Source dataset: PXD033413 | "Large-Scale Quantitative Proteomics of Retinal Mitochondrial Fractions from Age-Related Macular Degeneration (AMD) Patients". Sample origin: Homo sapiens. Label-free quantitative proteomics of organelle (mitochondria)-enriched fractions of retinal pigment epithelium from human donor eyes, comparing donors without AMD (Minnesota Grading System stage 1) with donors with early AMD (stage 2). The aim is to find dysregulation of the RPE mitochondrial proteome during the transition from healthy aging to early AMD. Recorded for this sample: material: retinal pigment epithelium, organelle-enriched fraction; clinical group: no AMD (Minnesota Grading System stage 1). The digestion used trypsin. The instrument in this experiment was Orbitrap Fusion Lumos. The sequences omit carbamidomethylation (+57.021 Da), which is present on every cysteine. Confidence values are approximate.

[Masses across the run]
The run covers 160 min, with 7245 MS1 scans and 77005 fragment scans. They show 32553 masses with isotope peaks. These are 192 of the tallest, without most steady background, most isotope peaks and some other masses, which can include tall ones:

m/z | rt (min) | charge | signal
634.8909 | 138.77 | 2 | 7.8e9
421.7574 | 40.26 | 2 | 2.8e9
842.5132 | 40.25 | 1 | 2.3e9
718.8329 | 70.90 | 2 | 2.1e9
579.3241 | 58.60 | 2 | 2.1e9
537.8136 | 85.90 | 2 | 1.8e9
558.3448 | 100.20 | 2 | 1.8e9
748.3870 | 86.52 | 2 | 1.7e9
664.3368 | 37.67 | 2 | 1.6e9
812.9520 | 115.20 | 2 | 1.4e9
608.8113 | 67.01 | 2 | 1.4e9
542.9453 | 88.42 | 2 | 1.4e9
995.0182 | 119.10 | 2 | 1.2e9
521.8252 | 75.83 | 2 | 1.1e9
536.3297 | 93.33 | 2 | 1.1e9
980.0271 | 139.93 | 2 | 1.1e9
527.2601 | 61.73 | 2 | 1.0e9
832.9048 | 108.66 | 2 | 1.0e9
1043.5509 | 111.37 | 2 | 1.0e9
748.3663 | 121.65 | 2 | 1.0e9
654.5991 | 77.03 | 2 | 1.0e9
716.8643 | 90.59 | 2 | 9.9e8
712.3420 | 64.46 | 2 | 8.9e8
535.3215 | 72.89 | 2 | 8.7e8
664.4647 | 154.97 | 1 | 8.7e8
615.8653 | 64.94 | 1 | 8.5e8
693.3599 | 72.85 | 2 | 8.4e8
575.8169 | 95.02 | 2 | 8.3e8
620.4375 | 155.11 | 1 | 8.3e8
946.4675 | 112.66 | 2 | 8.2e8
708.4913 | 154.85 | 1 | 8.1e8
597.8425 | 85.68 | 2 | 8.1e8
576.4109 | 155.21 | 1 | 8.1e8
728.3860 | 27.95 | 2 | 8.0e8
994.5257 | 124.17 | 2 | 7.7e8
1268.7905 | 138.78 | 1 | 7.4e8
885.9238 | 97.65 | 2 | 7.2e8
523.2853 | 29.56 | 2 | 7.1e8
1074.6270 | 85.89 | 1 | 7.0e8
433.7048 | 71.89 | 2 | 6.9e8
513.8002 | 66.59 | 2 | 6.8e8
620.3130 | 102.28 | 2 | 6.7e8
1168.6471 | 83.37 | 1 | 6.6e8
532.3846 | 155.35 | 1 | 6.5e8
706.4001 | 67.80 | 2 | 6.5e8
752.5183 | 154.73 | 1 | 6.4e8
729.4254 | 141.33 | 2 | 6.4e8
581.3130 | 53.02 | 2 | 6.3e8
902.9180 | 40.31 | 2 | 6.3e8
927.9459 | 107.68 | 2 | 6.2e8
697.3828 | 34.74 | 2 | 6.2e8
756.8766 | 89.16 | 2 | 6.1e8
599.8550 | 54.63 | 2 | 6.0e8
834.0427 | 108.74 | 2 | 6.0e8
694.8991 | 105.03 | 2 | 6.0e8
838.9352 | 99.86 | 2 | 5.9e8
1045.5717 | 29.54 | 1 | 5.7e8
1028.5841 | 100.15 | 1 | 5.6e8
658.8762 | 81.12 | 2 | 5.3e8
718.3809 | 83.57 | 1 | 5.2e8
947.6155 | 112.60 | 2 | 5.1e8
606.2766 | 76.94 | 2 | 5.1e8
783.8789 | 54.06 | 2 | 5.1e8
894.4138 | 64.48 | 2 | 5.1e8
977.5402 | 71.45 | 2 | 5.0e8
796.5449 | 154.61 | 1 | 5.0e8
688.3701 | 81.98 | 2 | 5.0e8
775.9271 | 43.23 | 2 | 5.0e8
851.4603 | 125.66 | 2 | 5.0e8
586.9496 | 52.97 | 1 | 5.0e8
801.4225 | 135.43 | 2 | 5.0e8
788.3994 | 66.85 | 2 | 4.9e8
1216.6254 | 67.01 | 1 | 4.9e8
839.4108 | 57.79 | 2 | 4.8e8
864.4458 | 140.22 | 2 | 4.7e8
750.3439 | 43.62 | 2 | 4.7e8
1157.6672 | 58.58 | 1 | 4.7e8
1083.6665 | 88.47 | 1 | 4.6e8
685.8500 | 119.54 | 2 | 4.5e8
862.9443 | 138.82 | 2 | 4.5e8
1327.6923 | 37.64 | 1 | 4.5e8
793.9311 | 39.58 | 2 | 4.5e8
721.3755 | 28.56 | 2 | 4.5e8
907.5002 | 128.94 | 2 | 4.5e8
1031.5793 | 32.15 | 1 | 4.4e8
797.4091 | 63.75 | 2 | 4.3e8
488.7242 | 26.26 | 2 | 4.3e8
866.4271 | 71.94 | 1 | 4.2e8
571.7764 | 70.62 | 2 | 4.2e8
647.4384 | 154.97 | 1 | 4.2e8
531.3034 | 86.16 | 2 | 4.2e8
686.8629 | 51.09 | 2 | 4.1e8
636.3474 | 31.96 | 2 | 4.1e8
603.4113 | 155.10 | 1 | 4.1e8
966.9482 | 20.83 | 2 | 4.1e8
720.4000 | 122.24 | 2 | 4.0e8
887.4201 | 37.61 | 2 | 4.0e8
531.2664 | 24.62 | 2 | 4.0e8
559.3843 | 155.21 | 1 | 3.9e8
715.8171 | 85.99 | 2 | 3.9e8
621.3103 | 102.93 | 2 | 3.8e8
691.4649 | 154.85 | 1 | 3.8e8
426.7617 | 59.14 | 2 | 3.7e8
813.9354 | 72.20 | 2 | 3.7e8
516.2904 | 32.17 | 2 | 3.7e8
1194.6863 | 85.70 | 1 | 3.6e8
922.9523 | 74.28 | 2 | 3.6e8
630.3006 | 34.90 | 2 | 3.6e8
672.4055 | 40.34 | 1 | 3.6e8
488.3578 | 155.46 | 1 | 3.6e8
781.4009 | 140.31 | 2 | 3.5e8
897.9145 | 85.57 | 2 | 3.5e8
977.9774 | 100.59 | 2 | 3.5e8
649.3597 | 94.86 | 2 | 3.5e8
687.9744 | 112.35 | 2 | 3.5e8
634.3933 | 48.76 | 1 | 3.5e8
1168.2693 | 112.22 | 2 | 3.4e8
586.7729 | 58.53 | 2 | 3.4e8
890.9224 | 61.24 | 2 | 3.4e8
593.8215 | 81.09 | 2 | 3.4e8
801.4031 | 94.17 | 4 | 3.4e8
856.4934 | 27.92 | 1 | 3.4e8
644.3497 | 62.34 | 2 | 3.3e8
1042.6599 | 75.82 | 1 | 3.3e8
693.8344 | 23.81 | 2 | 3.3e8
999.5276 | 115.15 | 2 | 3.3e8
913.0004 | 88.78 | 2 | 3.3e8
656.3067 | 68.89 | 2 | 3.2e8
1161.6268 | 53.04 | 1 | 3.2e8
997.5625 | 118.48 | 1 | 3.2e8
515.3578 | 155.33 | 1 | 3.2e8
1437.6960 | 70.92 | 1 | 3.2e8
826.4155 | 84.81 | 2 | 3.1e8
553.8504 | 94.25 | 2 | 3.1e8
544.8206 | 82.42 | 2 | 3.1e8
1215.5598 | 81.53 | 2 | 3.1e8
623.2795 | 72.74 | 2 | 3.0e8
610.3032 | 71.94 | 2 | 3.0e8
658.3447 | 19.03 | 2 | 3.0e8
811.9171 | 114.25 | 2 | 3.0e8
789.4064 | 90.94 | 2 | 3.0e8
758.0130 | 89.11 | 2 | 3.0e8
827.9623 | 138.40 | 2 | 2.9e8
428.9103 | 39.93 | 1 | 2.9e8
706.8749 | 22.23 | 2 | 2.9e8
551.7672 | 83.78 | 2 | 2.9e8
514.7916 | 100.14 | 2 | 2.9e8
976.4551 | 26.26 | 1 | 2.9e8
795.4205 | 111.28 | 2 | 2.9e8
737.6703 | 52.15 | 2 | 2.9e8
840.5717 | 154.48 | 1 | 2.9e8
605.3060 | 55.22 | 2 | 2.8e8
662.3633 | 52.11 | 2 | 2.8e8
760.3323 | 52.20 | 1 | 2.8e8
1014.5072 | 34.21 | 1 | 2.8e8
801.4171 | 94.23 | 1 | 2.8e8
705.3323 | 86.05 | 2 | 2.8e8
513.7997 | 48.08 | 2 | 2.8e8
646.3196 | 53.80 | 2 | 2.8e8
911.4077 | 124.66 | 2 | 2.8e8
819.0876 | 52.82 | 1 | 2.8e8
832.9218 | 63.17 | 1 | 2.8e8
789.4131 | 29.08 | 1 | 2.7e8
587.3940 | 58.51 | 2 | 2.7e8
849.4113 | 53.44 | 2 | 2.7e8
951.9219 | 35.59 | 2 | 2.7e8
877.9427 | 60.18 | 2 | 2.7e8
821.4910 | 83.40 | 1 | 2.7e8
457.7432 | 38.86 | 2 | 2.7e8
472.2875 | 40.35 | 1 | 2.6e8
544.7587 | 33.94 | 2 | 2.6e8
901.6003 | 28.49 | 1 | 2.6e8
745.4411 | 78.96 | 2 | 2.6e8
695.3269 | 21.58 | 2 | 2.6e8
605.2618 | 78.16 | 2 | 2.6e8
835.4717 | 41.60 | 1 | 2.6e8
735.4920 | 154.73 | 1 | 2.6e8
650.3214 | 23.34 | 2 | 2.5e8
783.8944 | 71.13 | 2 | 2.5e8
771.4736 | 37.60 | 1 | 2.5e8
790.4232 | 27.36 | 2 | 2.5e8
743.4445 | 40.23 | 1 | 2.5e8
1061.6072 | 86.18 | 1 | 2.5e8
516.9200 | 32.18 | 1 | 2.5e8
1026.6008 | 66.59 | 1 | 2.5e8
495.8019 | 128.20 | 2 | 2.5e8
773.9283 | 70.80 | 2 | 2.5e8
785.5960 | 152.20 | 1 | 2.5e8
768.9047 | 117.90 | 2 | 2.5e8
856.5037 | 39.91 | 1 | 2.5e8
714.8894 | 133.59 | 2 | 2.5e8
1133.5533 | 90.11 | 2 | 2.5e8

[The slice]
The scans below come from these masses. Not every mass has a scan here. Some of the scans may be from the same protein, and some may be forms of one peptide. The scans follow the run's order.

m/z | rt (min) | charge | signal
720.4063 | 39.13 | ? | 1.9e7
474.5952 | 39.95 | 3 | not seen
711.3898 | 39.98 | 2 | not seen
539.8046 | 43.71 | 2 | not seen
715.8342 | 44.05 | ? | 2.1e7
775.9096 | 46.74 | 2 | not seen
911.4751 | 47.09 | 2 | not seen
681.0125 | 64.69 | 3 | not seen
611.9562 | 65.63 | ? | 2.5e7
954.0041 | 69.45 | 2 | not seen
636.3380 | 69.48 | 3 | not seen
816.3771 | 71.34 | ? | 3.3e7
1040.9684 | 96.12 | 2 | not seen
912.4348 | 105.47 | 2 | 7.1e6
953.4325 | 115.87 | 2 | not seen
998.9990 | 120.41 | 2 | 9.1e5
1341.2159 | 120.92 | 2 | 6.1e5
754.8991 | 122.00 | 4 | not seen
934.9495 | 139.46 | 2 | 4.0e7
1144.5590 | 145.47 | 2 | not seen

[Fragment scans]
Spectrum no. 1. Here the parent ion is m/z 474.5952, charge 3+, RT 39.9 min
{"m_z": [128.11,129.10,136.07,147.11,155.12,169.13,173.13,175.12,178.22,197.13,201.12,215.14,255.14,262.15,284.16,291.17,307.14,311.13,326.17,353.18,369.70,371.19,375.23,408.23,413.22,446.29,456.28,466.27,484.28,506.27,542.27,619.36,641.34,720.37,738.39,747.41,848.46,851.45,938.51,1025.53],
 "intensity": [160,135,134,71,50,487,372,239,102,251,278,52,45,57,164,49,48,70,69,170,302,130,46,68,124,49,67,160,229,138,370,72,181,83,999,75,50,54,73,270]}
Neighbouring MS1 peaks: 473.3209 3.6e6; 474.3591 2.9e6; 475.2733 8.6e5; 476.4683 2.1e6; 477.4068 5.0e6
Assignment: VTPVSSIPVETHR (almost certain)
Fragment annotation:
int(PV-CO) 169.13
a2 173.13
y1 175.12
int(PV) 197.13
b2 201.12
int(PVS) 284.16
int(PVE) 326.17
y6^2 369.70
int(PVSS) 371.19
y3 413.22
a5 456.28
b5-H2O 466.27
b5 484.28
y4 542.27
y5 641.34
y6-H2O 720.37
y6 738.39
y8 938.51
y9 1025.53

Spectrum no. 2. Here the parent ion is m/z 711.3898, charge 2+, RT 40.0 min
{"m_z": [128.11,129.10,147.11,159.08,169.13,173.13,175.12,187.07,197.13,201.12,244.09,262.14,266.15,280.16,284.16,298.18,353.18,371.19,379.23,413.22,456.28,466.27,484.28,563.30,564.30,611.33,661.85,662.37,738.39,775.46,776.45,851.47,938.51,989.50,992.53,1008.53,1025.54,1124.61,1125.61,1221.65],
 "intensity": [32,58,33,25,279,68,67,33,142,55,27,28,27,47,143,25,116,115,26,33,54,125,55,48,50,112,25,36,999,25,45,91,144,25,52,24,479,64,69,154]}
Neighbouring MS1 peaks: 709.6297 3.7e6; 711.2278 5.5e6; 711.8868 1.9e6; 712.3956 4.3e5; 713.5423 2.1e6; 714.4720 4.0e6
The same neutral mass as scan 1, in a different charge state and at about the same time. Shared peaks include scan 1's b2, b5, y1, y3, y6, y8 and y9.
Assignment: VTPVSSIPVETHR (almost certain)
Fragment annotation:
int(PV-CO) 169.13
a2 173.13
y1 175.12
int(PV) 197.13
b2 201.12
int(PVS-H2O) 266.15
b3-H2O 280.16
int(PVS) 284.16
b3 298.18
int(PVSS) 371.19
b4-H2O 379.23
y3 413.22
a5 456.28
b5-H2O 466.27
b5 484.28
y11^2 611.33
y12^2 661.85
y6 738.39
y7 851.47
y8 938.51
y9 1025.54
y10 1124.61
y10 iso1 1125.61
y11 1221.65

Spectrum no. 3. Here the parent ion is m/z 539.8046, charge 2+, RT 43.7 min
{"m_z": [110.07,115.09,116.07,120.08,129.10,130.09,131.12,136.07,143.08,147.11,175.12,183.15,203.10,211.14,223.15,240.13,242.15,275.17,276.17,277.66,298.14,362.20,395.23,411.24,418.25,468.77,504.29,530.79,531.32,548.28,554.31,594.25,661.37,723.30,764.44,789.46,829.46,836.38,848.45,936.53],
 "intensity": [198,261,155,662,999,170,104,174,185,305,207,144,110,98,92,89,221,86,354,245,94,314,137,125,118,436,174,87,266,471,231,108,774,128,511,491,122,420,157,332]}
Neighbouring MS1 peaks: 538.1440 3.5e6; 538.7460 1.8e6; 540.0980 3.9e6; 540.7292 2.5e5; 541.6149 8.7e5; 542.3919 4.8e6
Assignment: AAFKIWSQK (almost certain)
Fragment annotation:
a2 115.09
immonium F 120.08
y1-H2O 129.10
y1-NH3 130.09
b2 143.08
y1 147.11
y2 275.17
int(FK) 276.17
y3 362.20
y6^2 395.23
b4 418.25
y7^2 468.77
y8^2 504.29
precursor-H2O^2 530.79
b5 531.32
y4 548.28
y5 661.37
y6 789.46
y7 936.53

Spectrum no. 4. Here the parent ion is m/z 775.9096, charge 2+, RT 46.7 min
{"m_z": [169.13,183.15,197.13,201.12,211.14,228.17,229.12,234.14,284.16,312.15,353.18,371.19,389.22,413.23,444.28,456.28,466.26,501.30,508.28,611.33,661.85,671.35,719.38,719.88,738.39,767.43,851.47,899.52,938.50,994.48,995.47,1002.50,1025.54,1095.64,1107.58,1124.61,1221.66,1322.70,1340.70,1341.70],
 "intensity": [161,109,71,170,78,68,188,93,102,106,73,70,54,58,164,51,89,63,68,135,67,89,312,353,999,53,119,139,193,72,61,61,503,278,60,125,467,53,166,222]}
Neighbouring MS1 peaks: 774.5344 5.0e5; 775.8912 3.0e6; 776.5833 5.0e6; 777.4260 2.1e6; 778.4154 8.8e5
Relative to scan 2, the neutral mass is about 129.04 Da heavier. Recurring here: scan 2's y6, y7, y8, y9, y10, y11, y11^2 and y12^2.
Assignment: EVTPVSSIPVETHR (almost certain)
Fragment annotation:
int(PV-CO) 169.13
int(IP-CO) 183.15
int(PV) 197.13
a2 201.12
int(IP) 211.14
b2 229.12
int(PVS) 284.16
b3-H2O 312.15
int(PVSS) 371.19
y3 413.23
b5-H2O 508.28
y11^2 611.33
y12^2 661.85
y6 738.39
y7 851.47
y8 938.50
y9 1025.54
y10-NH3 1107.58
y10 1124.61
y11 1221.66
y12 1322.70
Likely also present: EVVKPVPITSPAVSK (2+, m/z 775.96): y2 234.14, b4 456.28, y5 501.30, y9 899.52, y11 1095.64

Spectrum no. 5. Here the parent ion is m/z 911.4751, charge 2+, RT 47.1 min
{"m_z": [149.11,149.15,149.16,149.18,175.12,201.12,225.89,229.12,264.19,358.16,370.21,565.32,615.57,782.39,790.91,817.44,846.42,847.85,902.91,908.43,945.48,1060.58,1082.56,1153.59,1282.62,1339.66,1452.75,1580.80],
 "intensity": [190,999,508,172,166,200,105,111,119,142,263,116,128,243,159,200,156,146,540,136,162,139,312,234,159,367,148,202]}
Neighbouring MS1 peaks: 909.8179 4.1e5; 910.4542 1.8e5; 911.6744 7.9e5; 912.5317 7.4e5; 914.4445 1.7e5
Assignment: LQQLGEAHQAETEVLR (almost certain)
Fragment annotation:
y1 175.12
int(EV-CO) 201.12
int(EV) 229.12
b3 370.21
y14-NH3^2 782.39
y14^2 790.91
y7 817.44
y15-NH3^2 846.42
y9 1082.56
y10 1153.59
y11 1282.62
y12 1339.66
y13 1452.75
y14 1580.80

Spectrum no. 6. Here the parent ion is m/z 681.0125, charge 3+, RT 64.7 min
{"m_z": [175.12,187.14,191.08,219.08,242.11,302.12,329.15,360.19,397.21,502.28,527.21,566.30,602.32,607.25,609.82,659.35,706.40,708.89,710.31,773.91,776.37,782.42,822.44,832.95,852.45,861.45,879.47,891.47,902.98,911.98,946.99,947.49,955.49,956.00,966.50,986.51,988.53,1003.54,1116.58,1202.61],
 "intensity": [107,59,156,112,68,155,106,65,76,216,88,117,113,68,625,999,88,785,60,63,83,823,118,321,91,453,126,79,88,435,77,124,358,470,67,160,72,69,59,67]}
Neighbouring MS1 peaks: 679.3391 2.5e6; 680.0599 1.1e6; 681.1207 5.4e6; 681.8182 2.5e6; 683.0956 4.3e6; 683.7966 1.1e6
Assignment: MSTGTFVVSQPLNYRGGAR (almost certain)
Fragment annotation:
y1 175.12
a2 191.08
b2 219.08
b3-H2O 302.12
y7^2 397.21
y9^2 502.28
y10^2 566.30
b6-H2O 607.25
y11^2 609.82
y12^2 659.35
y13^2 708.89
y14-NH3^2 773.91
y7-NH3 776.37
y14^2 782.42
y15^2 832.95
y16-H2O^2 852.45
y16^2 861.45
y17-H2O^2 902.98
y17^2 911.98
y18-NH3^2 946.99
y18-NH3^2 iso1 947.49
y18^2 955.49
y18^2 iso1 956.00
y9-NH3 986.51
y9 1003.54

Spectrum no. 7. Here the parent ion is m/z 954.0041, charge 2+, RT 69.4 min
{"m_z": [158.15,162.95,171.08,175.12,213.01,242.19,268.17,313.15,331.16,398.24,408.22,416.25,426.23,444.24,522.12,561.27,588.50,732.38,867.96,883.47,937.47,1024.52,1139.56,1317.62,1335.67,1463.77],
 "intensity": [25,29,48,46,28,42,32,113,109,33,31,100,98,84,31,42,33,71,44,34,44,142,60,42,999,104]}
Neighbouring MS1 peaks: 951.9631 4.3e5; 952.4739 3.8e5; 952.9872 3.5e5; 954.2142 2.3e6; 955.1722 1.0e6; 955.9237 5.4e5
Assignment: ATTGLKPVDSGCVAYVLR (highly likely)
Fragment annotation:
y1 175.12
int(LK) 242.19
b4-H2O 313.15
b4 331.16
a5 416.25
b5-H2O 426.23
b5 444.24
y10-H2O^2 561.27
y13^2 732.38
y16^2 867.96
y9 1024.52
y10 1139.56
y12 1335.67
y13 1463.77

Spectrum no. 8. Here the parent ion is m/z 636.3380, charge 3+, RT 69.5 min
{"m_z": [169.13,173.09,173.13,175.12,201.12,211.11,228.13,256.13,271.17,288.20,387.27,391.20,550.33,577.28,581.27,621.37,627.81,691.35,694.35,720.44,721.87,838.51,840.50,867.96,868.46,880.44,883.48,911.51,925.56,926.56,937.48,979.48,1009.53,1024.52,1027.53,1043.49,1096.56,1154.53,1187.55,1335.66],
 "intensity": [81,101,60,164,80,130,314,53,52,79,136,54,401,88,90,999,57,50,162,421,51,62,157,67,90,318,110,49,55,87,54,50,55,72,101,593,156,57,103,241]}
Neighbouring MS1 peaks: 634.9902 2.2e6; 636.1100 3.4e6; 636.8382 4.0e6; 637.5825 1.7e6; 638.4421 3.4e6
The same neutral mass as scan 7, in a different charge state and at about the same time. Recurring here: that scan's y1, y9, y12 and y16^2.
Assignment: ATTGLKPVDSGCVAYVLR (almost certain)
Fragment annotation:
b2 173.09
y1 175.12
b3-H2O 256.13
y2-NH3 271.17
y2 288.20
y3 387.27
y4 550.33
y5 621.37
y6 720.44
y16^2 867.96
y16^2 iso1 868.46
b9 883.48
y8 937.48
b11-H2O 1009.53
y9 1024.52
b11 1027.53
b12 1187.55
y12 1335.66

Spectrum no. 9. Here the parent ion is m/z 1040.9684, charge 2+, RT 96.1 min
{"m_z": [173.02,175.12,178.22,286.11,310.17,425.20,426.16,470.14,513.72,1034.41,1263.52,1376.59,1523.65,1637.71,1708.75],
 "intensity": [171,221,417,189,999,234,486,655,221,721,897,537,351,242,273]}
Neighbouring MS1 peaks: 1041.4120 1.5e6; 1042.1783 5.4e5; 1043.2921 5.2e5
Assignment: GALMANFLTQGQVCCN(-nh3)GTR (less likely); GALMANFLTQGQ(-nh3)VCCNGTR (less likely)
Too few site-determining ions to place the modification firmly.
Fragment annotation (best match):
y1 175.12
y9 1034.41
y11 1263.52
y12 1376.59
y13 1523.65
y14 1637.71
y15 1708.75

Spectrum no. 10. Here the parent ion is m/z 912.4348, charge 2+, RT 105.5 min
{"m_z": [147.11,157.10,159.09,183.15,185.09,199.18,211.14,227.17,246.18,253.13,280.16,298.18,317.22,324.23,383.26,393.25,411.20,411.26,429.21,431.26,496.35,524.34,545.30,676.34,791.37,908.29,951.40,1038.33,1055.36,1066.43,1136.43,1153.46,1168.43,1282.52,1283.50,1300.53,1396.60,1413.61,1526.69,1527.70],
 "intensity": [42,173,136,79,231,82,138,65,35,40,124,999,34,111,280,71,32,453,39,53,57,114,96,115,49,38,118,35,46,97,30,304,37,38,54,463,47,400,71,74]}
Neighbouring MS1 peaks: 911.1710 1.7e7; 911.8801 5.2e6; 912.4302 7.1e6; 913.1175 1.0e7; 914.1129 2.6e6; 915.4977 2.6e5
Assignment: SPLIIFSDCDMNNAVK (almost certain)
Fragment annotation:
y1 147.11
a2 157.10
int(PL-CO) 183.15
b2 185.09
int(LI-CO) 199.18
int(PL) 211.14
int(LI) 227.17
y2 246.18
b3-H2O 280.16
b3 298.18
y3 317.22
int(PLI) 324.23
a4 383.26
b4-H2O 393.25
b4 411.26
y4 431.26
a5 496.35
b5 524.34
y5 545.30
y6 676.34
y7 791.37
y8 951.40
y9 1066.43
y10-NH3 1136.43
y10 1153.46
y11-H2O 1282.52
y11-NH3 1283.50
y11 1300.53
y12 1413.61
y13 1526.69
y13 iso1 1527.70

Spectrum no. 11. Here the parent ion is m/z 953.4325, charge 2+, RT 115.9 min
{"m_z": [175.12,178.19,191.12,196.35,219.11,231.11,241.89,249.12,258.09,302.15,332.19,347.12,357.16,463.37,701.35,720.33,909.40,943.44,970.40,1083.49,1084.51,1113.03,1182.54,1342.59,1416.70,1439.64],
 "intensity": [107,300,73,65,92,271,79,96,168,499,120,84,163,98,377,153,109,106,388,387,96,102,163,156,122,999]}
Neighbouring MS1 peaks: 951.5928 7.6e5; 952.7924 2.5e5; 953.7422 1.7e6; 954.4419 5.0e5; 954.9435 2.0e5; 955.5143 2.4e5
Assignment: FTAFPCVLGCEGFTSGR (highly likely)
Fragment annotation:
y1 175.12
int(AF-CO) 191.12
int(AF) 219.11
b2-H2O 231.11
b2 249.12
int(PC) 258.09
b3-H2O 302.15
int(PCV) 357.16
y13^2 720.33
y9 970.40
y10 1083.49
y12 1342.59
y13 1439.64

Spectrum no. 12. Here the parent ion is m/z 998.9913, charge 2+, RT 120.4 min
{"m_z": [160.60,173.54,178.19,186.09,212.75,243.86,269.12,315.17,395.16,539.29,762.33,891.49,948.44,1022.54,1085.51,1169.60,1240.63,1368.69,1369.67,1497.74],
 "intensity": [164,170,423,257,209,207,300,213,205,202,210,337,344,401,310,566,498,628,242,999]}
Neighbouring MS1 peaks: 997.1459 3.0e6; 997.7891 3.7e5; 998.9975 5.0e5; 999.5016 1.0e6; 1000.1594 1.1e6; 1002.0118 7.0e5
Assignment: NATNVEQAFMTMAAEIKK (highly likely)
Fragment annotation:
b2 186.09
b3-H2O 269.12
int(TNV) 315.17
y8 891.49
y9 1022.54
y10 1169.60
y11 1240.63
y12 1368.69
y13 1497.74

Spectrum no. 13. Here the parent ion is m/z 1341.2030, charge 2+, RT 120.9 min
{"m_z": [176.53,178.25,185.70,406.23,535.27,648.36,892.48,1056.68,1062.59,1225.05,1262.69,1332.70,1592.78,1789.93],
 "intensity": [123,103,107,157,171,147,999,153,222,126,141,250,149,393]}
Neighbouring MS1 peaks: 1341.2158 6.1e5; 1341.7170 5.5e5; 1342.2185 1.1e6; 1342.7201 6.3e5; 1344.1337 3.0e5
Assignment: KVVDNTTAKEFADSLGIPFLETSAK (highly likely)
Fragment annotation:
y4 406.23
y5 535.27
y6 648.36
y8 892.48
y10 1062.59
y12 1262.69
precursor-NH3^2 1332.70
b17 1789.93

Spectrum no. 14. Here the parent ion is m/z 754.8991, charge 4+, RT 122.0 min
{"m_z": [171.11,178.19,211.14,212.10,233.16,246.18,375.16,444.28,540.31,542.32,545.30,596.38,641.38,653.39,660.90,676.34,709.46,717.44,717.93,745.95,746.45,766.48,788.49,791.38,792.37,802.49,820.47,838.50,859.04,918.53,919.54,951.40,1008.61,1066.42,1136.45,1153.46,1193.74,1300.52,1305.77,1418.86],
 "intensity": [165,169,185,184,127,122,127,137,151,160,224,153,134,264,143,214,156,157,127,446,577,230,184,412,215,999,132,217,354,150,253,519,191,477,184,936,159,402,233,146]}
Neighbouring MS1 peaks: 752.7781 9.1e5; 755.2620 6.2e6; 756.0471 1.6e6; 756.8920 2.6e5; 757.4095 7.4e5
Relative to scan 10, this peptide measures about 1192.71 Da heavier. The peaks in common include scan 10's y2, y5, y6, y8, y9, y10 and y11.
Assignment: GIKPVTLELGGKSPLIIFSDCDMNNAVK (almost certain)
Fragment annotation:
b2 171.11
int(PL) 211.14
y2 246.18
int(PVTLE) 540.31
y5 545.30
b6 596.38
y6 676.34
b7 709.46
b15^2 745.95
b15^2 iso1 746.45
b16^2 802.49
b8 838.50
b17^2 859.04
y8 951.40
b10 1008.61
y9 1066.42
y10-NH3 1136.45
y10 1153.46
b12 1193.74
y11 1300.52

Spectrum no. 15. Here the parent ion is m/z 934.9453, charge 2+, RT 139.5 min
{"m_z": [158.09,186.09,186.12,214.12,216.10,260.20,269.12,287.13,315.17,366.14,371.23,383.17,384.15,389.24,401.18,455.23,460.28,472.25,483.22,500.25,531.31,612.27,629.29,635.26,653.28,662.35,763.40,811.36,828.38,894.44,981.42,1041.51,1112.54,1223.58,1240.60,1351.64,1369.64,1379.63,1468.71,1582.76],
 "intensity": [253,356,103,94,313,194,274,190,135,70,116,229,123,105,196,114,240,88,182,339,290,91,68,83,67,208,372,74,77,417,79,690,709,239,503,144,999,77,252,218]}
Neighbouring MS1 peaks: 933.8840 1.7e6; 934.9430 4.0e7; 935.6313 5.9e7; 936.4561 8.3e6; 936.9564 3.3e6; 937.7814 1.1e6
Against scan 12, the neutral mass is about 128.09 Da lighter. Shared peaks include that scan's b2. Moved by the same mass: scan 12's y8 to 763.40 (y7 here), y9 to 894.44 (y8 here), y10 to 1041.51 (y9 here), y11 to 1112.54 (y10 here), y12 to 1240.60 (y11 here).
Assignment: NATNVEQAFMTMAAEIK (almost certain)
Fragment annotation:
a2 158.09
b2 186.09
int(NV-CO) 186.12
int(NV) 214.12
int(TN) 216.10
y2 260.20
b3-H2O 269.12
b3 287.13
int(TNV) 315.17
y3-H2O 371.23
b4-H2O 383.17
b4-NH3 384.15
y3 389.24
b4 401.18
y4 460.28
a5 472.25
b5-NH3 483.22
b5 500.25
y5 531.31
b6-NH3 612.27
b6 629.29
y6 662.35
y7 763.40
b8-NH3 811.36
b8 828.38
y8 894.44
y9 1041.51
y10 1112.54
y11-NH3 1223.58
y11 1240.60
y12-H2O 1351.64
y12 1369.64
y13 1468.71
y14 1582.76

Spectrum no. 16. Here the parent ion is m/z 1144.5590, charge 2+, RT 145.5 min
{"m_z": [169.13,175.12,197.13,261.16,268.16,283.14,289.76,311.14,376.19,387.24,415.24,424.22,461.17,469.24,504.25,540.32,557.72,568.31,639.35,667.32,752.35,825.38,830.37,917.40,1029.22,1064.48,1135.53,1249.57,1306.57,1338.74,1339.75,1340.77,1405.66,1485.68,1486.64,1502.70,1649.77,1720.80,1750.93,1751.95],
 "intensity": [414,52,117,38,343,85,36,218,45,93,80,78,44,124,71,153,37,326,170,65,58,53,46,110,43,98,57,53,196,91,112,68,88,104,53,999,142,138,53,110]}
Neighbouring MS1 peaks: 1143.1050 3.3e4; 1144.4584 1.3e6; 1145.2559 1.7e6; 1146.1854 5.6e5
Assignment: (pyro)-QFLPVAFPVGNAFSYYQSNR (almost certain)
Fragment annotation:
int(PV-CO) 169.13
y1 175.12
int(PV) 197.13
int(FL) 261.16
int(PVA) 268.16
y3 376.19
int(PVAF) 415.24
b4 469.24
y4 504.25
a5 540.32
b5 568.31
b6 639.35
y5 667.32
y14^2 825.38
y6 830.37
y7 917.40
y8 1064.48
y9 1135.53
y10 1249.57
y11 1306.57
y12 1405.66
y13-NH3 1485.68
y13 1502.70
y14 1649.77
y15 1720.80

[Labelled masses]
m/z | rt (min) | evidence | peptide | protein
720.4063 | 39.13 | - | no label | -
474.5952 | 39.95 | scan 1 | VTPVSSIPVETHR | ATP13A1
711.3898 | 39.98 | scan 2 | VTPVSSIPVETHR | ATP13A1
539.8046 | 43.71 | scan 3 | AAFKIWSQK | ALDH9A1
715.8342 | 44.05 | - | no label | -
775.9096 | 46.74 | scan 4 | EVTPVSSIPVETHR | ATP13A1
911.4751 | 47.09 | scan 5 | LQQLGEAHQAETEVLR | NUMA1
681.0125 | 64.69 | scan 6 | MSTGTFVVSQPLNYRGGAR | ALDH9A1
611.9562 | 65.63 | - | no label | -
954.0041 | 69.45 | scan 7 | ATTGLKPVDSGCVAYVLR | ATP13A1
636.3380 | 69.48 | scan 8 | ATTGLKPVDSGCVAYVLR | ATP13A1
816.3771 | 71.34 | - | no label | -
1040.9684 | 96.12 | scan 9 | GALMANFLTQGQVCCN(-nh3)GTR (only a guess) | ALDH9A1, if the peptide is right
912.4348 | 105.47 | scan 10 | SPLIIFSDCDMNNAVK | ALDH9A1
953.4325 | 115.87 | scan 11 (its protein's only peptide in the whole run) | FTAFPCVLGCEGFTSGR | TRIM38 (rests on one peptide)
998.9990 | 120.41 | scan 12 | NATNVEQAFMTMAAEIKK | RAB1B (or a close relative)
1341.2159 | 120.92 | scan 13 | KVVDNTTAKEFADSLGIPFLETSAK | RAB1B (or a close relative)
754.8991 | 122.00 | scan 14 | GIKPVTLELGGKSPLIIFSDCDMNNAVK | ALDH9A1
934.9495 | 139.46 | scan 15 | NATNVEQAFMTMAAEIK | RAB1B (or a close relative)
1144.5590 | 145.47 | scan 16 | (pyro)-QFLPVAFPVGNAFSYYQSNR | ATP13A1

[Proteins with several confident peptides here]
- Scans 1, 2, 4, 7, 8 and 16: 4 peptides of Endoplasmic reticulum transmembrane helix translocase (ATP13A1, Q9HD20). These scans cover residues 188-207, 399-416 and 556-569 of its 1204 residues.
- Scans 3, 6, 10 and 14: 4 peptides of 4-trimethylaminobutyraldehyde dehydrogenase (ALDH9A1, P49189). These scans cover residues 1-19, 60-68 and 247-274 of its 494 residues. Scan 9 may belong here too.
- Scans 12, 13 and 15: 3 peptides of Ras-related protein Rab-1B (RAB1B, Q9H0U4). These scans cover residues 129-171 of its 201 residues. Each could also come from a close relative.